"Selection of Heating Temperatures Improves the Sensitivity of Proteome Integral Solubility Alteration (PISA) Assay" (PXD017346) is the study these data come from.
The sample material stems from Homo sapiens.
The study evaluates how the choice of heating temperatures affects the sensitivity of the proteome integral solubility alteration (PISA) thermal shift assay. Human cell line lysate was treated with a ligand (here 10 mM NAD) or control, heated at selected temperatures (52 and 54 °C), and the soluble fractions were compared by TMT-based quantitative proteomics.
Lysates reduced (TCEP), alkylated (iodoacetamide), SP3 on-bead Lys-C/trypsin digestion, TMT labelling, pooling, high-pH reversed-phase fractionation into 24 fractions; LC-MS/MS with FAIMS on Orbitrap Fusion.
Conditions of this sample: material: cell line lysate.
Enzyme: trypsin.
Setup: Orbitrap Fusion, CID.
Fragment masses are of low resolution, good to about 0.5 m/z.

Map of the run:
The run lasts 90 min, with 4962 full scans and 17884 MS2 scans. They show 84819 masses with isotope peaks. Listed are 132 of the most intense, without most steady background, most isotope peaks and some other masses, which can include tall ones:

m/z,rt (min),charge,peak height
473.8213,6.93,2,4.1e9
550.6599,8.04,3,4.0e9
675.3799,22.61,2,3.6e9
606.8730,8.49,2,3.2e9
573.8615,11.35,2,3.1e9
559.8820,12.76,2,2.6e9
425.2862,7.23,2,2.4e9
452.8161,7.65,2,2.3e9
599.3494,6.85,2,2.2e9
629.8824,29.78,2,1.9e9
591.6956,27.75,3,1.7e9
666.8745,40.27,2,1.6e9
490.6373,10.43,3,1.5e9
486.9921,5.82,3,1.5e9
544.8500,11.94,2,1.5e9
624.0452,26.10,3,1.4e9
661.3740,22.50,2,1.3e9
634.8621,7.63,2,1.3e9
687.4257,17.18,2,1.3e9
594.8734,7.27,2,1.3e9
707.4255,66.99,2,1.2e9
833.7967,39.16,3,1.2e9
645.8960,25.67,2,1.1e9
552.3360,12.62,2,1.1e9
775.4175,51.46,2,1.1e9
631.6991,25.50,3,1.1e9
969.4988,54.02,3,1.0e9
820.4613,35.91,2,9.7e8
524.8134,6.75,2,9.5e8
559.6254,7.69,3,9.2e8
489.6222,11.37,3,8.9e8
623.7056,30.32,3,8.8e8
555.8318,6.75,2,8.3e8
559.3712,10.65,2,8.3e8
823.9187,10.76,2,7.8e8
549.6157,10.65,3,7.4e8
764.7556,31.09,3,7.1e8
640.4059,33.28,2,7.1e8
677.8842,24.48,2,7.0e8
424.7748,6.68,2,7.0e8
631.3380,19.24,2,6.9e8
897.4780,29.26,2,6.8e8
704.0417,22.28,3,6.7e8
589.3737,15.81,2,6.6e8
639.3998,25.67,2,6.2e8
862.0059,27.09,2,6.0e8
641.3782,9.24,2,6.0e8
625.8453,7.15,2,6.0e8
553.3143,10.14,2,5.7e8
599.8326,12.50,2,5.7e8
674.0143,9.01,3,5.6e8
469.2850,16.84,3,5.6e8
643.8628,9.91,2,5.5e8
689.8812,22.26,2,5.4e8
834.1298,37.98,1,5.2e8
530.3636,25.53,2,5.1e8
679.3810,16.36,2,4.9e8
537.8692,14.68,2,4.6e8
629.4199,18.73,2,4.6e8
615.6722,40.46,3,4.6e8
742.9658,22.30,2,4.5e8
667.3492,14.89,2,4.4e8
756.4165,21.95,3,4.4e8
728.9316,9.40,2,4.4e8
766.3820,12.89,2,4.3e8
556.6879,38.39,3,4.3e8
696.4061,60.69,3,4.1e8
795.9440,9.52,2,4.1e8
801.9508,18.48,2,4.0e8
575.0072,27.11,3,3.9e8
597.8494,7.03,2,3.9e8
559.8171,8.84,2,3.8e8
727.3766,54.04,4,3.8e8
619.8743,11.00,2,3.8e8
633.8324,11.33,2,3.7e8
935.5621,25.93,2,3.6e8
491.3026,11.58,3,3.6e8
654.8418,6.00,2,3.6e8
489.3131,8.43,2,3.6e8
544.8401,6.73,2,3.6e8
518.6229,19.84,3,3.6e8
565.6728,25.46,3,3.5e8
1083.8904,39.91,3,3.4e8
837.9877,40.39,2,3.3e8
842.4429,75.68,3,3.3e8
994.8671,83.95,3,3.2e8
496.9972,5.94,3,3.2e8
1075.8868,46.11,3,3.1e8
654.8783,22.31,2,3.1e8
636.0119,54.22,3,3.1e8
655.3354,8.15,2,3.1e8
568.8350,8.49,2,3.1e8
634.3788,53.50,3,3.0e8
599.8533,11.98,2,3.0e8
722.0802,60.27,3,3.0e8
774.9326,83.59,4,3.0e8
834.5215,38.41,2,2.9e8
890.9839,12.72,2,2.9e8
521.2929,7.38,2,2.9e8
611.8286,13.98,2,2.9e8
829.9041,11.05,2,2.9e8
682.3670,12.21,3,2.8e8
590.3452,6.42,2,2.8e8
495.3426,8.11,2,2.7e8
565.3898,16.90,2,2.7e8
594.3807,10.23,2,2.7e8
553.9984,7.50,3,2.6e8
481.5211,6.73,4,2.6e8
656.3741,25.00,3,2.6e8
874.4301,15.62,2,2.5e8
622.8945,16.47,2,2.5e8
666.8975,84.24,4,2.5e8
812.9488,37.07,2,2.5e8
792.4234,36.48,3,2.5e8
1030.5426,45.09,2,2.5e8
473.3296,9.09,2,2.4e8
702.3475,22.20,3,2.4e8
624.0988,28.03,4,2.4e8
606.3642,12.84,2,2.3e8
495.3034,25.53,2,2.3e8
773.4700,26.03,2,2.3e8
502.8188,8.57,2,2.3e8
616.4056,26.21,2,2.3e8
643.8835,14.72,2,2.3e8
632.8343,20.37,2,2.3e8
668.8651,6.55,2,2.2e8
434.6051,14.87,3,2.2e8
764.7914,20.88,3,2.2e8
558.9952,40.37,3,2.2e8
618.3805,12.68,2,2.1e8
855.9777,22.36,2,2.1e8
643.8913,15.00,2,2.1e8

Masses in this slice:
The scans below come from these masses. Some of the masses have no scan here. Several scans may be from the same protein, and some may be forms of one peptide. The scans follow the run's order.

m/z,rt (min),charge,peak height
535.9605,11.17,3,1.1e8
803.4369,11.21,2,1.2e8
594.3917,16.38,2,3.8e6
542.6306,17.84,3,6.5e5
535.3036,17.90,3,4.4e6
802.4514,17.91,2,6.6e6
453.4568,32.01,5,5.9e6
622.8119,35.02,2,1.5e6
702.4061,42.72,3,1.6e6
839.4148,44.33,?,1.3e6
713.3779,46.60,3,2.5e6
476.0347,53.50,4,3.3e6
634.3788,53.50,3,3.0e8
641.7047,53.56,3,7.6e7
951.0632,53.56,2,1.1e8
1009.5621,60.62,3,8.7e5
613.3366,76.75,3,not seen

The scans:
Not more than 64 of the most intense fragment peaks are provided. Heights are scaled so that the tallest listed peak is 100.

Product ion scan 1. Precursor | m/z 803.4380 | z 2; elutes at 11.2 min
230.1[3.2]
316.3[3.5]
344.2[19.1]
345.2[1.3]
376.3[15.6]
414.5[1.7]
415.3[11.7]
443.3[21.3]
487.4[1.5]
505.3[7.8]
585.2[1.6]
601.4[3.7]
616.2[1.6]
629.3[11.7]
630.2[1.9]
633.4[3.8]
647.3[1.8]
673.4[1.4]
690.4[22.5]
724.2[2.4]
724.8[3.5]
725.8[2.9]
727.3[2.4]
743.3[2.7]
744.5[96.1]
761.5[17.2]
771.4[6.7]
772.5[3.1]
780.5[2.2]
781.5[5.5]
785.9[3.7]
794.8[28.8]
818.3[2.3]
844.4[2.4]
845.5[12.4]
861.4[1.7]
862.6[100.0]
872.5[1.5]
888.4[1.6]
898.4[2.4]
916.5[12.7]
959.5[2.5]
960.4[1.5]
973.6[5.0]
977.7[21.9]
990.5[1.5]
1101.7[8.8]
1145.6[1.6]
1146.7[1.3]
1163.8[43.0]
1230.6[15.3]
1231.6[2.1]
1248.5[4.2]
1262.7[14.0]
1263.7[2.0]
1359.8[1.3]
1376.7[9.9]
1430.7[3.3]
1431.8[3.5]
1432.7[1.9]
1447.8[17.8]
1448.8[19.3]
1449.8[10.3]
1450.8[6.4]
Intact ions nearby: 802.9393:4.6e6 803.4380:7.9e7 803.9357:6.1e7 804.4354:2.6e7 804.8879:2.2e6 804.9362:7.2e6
Matched peaks: 316.3 (a1); 344.2 (b1); 376.3 (y1); 415.3 (a2); 443.3 (b2); 505.3 (y2); 601.4 (a3); 629.3 (b3); 630.2 (b3 iso1); 633.4 (y3); 690.4 (y4); 727.3 (b4-17); 743.3 (y5-18); 744.5 (b4); 761.5 (y5); 794.8 (parent-18(2+)); 844.4 (y6-18); 845.5 (b5); 862.6 (y6); 898.4 (b6-18); 916.5 (b6); 959.5 (y7-18); 973.6 (b7); 977.7 (y7); 1101.7 (b8); 1145.6 (y8-18); 1146.7 (y8-18 iso1); 1163.8 (y8); 1230.6 (b9); 1231.6 (b9 iso1); 1262.7 (y9); 1263.7 (y9 iso1)
Peptide call: (+229.16)-NVWDTAGQEK(+229.16), confident

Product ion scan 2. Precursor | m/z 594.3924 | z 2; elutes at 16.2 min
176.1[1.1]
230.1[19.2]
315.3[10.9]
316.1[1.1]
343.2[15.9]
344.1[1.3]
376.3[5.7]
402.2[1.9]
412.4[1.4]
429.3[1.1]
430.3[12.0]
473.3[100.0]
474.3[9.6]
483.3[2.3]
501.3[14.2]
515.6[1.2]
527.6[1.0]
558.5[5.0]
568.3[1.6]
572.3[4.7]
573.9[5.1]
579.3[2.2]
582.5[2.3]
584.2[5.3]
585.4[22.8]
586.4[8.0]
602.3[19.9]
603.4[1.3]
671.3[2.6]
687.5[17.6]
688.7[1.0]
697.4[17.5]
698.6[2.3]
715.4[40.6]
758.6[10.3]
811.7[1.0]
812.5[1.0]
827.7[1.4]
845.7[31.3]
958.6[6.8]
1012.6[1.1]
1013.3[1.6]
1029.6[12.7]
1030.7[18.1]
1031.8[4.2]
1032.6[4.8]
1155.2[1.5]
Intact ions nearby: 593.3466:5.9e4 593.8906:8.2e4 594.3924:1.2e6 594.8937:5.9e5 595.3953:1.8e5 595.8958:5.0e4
Matched peaks: 315.3 (a1); 343.2 (b1); 376.3 (y1); 430.3 (b2); 473.3 (y2 or a3); 483.3 (b3-18); 501.3 (b3); 584.2 (b4-18); 585.4 (parent-18(2+)); 586.4 (y3); 602.3 (b4); 603.4 (b4 iso1); 687.5 (y4); 688.7 (y4 iso1); 697.4 (b5-18); 698.6 (b5-18 iso1); 715.4 (b5); 758.6 (y5); 812.5 (b6); 845.7 (y6)
Peptide call: (+229.16)-ISATIPK(+229.16), probable or (+229.16)-LSATIPK(+229.16), unlikely

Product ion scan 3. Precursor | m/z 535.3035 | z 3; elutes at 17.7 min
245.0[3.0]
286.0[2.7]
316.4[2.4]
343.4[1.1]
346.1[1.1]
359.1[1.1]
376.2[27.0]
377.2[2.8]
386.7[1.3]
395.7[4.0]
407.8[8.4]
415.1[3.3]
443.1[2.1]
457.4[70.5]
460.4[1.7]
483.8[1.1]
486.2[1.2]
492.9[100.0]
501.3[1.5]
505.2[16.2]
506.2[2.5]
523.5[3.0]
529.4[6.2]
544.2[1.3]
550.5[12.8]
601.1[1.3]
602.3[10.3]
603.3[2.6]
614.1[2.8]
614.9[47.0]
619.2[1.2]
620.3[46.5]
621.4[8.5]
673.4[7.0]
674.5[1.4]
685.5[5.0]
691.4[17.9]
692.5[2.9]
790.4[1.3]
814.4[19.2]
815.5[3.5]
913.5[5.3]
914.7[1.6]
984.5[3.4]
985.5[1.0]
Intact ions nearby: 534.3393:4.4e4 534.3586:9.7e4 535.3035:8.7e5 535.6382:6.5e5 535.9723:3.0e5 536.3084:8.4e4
Matched peaks: 376.2 (y1); 377.2 (y1 iso1); 395.7 (y5(2+)); 407.8 (b6(2+)); 457.4 (b7(2+)); 492.9 (b8(2+)); 505.2 (y2); 506.2 (y2 iso1); 529.4 (parent-18(3+)); 550.5 (b9(2+)); 602.3 (y3-18); 614.9 (b10(2+)); 620.3 (y3); 621.4 (y3 iso1); 673.4 (y4-18); 674.5 (y4-18 iso1); 685.5 (b5); 691.4 (y4); 692.5 (y4 iso1); 790.4 (y5); 814.4 (b6); 815.5 (b6 iso1); 913.5 (b7); 984.5 (b8); 985.5 (b8 iso1)
Peptide call: (+229.16)-EAALAEVADEK(+229.16), confident

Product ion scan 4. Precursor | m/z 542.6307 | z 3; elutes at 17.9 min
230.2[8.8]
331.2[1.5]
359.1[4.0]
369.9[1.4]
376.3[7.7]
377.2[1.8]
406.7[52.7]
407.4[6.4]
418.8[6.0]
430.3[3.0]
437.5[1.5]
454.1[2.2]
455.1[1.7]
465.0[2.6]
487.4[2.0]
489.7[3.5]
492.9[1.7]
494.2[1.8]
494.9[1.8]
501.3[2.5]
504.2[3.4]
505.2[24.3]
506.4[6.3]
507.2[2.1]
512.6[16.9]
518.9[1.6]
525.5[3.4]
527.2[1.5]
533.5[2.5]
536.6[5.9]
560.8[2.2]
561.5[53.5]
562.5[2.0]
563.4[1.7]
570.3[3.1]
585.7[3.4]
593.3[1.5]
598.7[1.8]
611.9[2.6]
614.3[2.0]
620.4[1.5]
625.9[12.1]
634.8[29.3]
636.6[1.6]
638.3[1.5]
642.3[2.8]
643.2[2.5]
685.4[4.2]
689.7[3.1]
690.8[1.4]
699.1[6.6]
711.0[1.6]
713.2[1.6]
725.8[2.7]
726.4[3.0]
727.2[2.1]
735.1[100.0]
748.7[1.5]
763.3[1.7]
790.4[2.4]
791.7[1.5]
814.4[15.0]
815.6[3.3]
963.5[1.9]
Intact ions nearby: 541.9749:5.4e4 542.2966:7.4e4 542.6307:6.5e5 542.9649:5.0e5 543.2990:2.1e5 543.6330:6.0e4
Compared with scan 3, this peptide measures about 21.98 Da heavier. Shared peaks include that scan's b5, b6, y1 and y2. Shifted by that mass, divided by the ion's charge: scan 3's b9(2+) to 561.5, b10(2+) to 625.9, y3 to 642.3, y5(2+) to 406.7.
Matched peaks: 359.1 (b1); 376.3 (y1); 377.2 (y1 iso1); 406.7 (y5(2+)); 430.3 (b2); 501.3 (b3); 505.2 (y2); 561.5 (b9(2+)); 625.9 (b10(2+)); 634.8 (y10(2+)); 642.3 (y3); 685.4 (b5); 814.4 (b6); 815.6 (b6 iso1)
Peptide call: (+229.16)-EAALAEVADEK(+229.16) with a sodium ion in place of a proton (+21.982 Da) (unlocalised), probable

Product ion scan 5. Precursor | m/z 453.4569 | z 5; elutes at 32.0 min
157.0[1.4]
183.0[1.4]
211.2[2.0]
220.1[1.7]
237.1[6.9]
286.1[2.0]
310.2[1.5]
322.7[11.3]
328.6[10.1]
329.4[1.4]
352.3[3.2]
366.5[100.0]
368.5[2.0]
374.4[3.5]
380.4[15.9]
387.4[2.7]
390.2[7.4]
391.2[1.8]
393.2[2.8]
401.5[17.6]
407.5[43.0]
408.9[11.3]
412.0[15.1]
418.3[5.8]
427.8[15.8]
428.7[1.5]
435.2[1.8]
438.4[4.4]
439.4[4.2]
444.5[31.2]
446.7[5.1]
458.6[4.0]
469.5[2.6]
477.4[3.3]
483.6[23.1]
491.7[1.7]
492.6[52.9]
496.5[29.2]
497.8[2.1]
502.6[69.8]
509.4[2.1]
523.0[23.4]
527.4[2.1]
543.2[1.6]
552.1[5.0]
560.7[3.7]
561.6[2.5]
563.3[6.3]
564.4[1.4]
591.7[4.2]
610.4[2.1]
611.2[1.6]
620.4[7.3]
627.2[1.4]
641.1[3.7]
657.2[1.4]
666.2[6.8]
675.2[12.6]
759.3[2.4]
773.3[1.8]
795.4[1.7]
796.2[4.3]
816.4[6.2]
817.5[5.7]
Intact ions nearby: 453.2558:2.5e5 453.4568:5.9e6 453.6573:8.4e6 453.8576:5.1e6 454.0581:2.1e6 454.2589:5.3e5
Matched peaks: 380.4 (b5(2+)); 390.2 (y3); 391.2 (y3 iso1); 393.2 (b1); 407.5 (y10(3+)); 408.9 (b6(2+)); 483.6 (y12(3+)); 492.6 (y8(2+) or b2); 496.5 (y13-18(3+)); 502.6 (y13(3+)); 523.0 (b8(2+)); 527.4 (y4); 560.7 (y9(2+)); 563.3 (b3); 564.4 (b3 iso1); 610.4 (y10(2+)); 675.2 (y11(2+)); 759.3 (b5); 816.4 (b6)
Peptide call: (+229.16)-YVAT(-18.01)LGVEVHPLVFHTNR, probable

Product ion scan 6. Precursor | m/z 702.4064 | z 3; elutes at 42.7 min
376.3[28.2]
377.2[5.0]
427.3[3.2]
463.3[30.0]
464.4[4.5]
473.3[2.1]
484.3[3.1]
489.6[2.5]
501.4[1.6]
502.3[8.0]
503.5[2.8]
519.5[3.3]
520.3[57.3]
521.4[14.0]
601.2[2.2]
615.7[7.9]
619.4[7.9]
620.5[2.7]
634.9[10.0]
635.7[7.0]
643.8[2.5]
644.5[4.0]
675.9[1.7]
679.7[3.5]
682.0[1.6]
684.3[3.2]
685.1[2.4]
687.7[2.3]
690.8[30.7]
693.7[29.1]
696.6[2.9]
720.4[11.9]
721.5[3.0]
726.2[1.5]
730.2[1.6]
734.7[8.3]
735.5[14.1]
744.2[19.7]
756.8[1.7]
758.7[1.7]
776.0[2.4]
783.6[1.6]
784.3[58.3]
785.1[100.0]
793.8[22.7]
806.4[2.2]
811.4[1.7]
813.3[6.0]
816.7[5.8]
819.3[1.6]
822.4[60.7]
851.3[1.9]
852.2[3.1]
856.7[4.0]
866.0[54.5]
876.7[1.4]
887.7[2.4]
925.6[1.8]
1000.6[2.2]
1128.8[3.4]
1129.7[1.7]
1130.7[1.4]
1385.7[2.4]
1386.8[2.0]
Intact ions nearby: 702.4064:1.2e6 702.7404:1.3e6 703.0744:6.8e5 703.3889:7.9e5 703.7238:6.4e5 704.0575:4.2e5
Matched peaks: 376.3 (y1); 377.2 (y1 iso1); 463.3 (y2); 464.4 (y2 iso1); 502.3 (y3-18); 503.5 (y3-18 iso1); 520.3 (y3); 521.4 (y3 iso1); 619.4 (y4); 620.5 (y4 iso1); 634.9 (b11-18(2+)); 643.8 (b11(2+)); 684.3 (b12-18(2+)); 693.7 (b12(2+)); 720.4 (y5); 721.5 (y5 iso1); 734.7 (b13-18(2+)); 744.2 (b13(2+)); 784.3 (b14-18(2+)); 793.8 (b14(2+)); 822.4 (b15(2+)); 1000.6 (b8); 1128.8 (b9); 1129.7 (b9 iso1); 1385.7 (b12); 1386.8 (b12 iso1)
Peptide call: (+229.16)-LGIADGMLQTGVTVGSK(+229.16), confident

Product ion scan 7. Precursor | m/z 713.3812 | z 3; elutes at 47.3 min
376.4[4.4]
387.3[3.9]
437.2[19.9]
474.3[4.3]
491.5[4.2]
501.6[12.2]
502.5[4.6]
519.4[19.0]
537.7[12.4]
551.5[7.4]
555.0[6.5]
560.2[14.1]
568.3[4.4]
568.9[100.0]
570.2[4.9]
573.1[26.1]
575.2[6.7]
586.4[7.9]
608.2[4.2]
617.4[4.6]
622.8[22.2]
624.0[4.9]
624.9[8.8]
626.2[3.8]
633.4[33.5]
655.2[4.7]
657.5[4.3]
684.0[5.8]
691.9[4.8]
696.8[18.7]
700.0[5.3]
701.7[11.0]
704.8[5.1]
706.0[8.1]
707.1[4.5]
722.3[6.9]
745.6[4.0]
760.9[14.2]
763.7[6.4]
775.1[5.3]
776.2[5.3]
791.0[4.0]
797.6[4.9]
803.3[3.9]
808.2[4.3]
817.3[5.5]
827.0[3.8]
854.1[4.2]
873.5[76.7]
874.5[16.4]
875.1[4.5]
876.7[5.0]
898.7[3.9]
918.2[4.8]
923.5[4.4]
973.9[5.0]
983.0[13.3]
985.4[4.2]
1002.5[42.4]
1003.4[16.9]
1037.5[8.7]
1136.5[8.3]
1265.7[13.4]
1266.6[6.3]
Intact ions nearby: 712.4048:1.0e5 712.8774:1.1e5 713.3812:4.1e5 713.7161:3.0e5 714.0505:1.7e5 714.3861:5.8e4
Matched peaks: 387.3 (y3); 437.2 (y8(2+)); 474.3 (b2); 501.6 (y9(2+)); 519.4 (b7(2+)); 568.9 (b8(2+)); 575.2 (b3); 633.4 (b9(2+)); 722.3 (b4); 873.5 (y8); 874.5 (y8 iso1); 923.5 (b6); 983.0 (b16(2+)); 1002.5 (y9); 1003.4 (y9 iso1); 1037.5 (b7); 1136.5 (b8); 1265.7 (b9); 1266.6 (b9 iso1)
Peptide call: (+229.16)-MLTFSNNVEPANGFLVR, confident

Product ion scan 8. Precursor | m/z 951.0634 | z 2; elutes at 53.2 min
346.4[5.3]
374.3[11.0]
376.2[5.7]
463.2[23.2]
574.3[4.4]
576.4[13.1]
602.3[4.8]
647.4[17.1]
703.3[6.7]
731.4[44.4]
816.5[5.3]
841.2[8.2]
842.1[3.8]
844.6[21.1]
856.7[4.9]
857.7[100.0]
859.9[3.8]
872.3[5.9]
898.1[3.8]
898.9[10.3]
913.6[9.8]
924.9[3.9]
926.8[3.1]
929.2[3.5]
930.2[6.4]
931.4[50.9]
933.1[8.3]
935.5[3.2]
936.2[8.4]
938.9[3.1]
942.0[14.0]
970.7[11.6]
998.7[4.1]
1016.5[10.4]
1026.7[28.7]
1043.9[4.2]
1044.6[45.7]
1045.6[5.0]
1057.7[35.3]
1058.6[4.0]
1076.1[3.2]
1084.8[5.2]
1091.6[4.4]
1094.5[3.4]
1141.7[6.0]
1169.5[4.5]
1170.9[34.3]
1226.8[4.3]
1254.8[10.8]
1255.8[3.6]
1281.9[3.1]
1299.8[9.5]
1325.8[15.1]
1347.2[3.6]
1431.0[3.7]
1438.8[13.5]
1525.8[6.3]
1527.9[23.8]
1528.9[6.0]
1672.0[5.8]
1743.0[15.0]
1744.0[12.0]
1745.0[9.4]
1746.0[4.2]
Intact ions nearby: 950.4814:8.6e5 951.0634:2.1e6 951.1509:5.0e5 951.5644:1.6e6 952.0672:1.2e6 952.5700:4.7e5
Matched peaks: 374.3 (b2); 376.2 (y1); 463.2 (y2); 574.3 (a4); 576.4 (y3); 602.3 (b4); 647.4 (y4); 731.4 (b5); 816.5 (a6); 844.6 (b6); 857.7 (y6); 913.6 (b7-18); 931.4 (b7); 942.0 (parent-18(2+)); 970.7 (y7); 1026.7 (b8-18); 1044.6 (b8); 1045.6 (b8 iso1); 1057.7 (y8); 1058.6 (y8 iso1); 1141.7 (b9); 1170.9 (y9); 1226.8 (a10); 1254.8 (b10); 1255.8 (b10 iso1); 1281.9 (y10-18); 1299.8 (y10); 1325.8 (b11); 1431.0 (y11); 1438.8 (b12); 1525.8 (b13); 1527.9 (y12); 1528.9 (y12 iso1)
Peptide call: (+229.16)-GSPMEISLPIALSK(+229.16), confident

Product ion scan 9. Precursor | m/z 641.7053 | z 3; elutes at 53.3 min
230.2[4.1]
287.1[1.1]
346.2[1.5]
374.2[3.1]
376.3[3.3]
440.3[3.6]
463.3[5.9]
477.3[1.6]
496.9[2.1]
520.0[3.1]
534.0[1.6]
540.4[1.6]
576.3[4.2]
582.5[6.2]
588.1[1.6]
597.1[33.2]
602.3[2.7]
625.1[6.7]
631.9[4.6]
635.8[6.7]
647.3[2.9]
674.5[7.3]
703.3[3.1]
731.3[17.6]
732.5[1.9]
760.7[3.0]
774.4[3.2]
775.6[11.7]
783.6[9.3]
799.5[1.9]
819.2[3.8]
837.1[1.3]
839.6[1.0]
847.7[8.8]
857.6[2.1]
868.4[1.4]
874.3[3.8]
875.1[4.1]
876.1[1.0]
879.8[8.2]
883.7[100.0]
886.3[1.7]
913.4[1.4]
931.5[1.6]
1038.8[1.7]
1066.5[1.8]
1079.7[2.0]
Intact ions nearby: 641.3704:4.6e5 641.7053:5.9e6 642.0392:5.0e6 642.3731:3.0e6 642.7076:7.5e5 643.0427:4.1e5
Matched peaks: nothing assigned
Peptide call: unknown

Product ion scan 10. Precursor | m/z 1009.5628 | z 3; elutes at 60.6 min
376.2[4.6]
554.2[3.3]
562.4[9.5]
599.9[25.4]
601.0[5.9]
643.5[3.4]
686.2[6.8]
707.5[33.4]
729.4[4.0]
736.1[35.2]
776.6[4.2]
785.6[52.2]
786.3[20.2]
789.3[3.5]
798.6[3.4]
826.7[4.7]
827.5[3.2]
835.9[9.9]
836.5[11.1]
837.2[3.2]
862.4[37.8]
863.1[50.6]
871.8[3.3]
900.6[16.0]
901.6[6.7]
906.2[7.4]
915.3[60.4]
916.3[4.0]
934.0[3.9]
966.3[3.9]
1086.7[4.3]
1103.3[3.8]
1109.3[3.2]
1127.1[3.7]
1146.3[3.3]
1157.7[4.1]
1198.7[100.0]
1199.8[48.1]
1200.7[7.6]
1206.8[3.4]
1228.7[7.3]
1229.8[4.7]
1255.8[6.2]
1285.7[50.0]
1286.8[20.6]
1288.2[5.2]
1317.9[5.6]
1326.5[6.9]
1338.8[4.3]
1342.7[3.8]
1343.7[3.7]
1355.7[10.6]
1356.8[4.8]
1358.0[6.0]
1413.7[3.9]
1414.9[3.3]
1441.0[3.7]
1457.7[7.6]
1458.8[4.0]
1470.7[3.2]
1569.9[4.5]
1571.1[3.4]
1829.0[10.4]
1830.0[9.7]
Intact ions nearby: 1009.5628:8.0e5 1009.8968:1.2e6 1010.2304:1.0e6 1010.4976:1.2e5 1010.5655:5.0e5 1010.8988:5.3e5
Matched peaks: 376.2 (y1); 562.4 (y2); 599.9 (y8(2+)); 643.5 (y9(2+)); 707.5 (b12(2+)); 729.4 (y11(2+)); 736.1 (b13(2+)); 776.6 (b14-18(2+)); 785.6 (b14(2+)); 798.6 (y13-18(2+)); 835.9 (b15(2+)); 862.4 (b16-18(2+)); 900.6 (b7); 901.6 (b7 iso1); 906.2 (b17-18(2+)); 915.3 (b17(2+)); 1086.7 (b8); 1157.7 (b9); 1198.7 (y8); 1199.8 (y8 iso1); 1228.7 (b10); 1229.8 (b10 iso1); 1285.7 (y9); 1286.8 (y9 iso1); 1338.8 (y10-18); 1342.7 (b11); 1343.7 (b11 iso1); 1413.7 (b12); 1414.9 (b12 iso1); 1457.7 (y11); 1458.8 (y11 iso1); 1470.7 (b13); 1569.9 (b14); 1571.1 (b14 iso1); 1829.0 (b17); 1830.0 (b17 iso1)
Peptide call: (+229.16)-AGQTVTIWAANAGVTASPPTDLIWK(+229.16), confident

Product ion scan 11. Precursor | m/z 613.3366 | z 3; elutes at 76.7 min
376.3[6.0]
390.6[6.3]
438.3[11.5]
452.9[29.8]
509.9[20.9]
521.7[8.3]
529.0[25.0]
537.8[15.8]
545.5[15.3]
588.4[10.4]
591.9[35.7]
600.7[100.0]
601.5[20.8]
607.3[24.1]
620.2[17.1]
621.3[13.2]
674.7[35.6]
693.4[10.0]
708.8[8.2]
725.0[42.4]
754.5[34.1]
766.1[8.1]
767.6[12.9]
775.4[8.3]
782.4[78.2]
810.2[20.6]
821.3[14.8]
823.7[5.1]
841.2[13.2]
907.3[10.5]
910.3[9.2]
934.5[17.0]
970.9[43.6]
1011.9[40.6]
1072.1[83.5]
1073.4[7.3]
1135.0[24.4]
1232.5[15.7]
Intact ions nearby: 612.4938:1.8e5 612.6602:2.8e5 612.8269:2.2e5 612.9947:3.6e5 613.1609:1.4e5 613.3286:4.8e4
Matched peaks: nothing assigned
Peptide call: not identified

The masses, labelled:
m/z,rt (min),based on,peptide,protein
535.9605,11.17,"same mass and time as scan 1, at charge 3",(+229.16)-NVWDTAGQEK(+229.16),RAN
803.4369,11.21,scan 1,(+229.16)-NVWDTAGQEK(+229.16),RAN
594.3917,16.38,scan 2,(+229.16)-ISATIPK(+229.16),NCAPH (or a close relative)
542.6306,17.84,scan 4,"(+229.16)-EAALAEVADEK(+229.16) and a sodium ion in place of a proton (+21.982 Da), position not fixed by the fragments",NCAPH
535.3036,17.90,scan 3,(+229.16)-EAALAEVADEK(+229.16),NCAPH
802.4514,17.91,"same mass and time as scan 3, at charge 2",(+229.16)-EAALAEVADEK(+229.16),NCAPH
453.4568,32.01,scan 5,(+229.16)-YVAT(-18.01)LGVEVHPLVFHTNR,RAN
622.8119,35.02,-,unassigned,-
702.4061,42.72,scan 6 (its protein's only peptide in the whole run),(+229.16)-LGIADGMLQTGVTVGSK(+229.16),RTN4IP1 (rests on one peptide)
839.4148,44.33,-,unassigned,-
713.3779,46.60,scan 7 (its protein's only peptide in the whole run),(+229.16)-MLTFSNNVEPANGFLVR,NAV1 (rests on one peptide)
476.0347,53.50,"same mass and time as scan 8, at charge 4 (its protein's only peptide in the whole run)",(+229.16)-GSPMEISLPIALSK(+229.16),LTA4H (rests on one peptide)
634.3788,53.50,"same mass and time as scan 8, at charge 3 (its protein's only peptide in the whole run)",(+229.16)-GSPMEISLPIALSK(+229.16),LTA4H (rests on one peptide)
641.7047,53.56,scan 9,unassigned,-
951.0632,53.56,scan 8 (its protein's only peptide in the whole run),(+229.16)-GSPMEISLPIALSK(+229.16),LTA4H (rests on one peptide)
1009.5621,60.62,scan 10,(+229.16)-AGQTVTIWAANAGVTASPPTDLIWK(+229.16),LMNB1
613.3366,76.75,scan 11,unassigned,-

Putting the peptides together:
- Scans 1 and 5: 2 peptides of GTP-binding nuclear protein Ran (RAN, P62826). These scans cover residues 39-56 and 62-71 of its 216 residues.
- Scans 2, 3 and 4: 2 peptides of Condensin complex subunit 2 (NCAPH, Q15003). These scans cover residues 95-101 and 675-685 of its 741 residues. 1 of the peptides could also come from a close relative.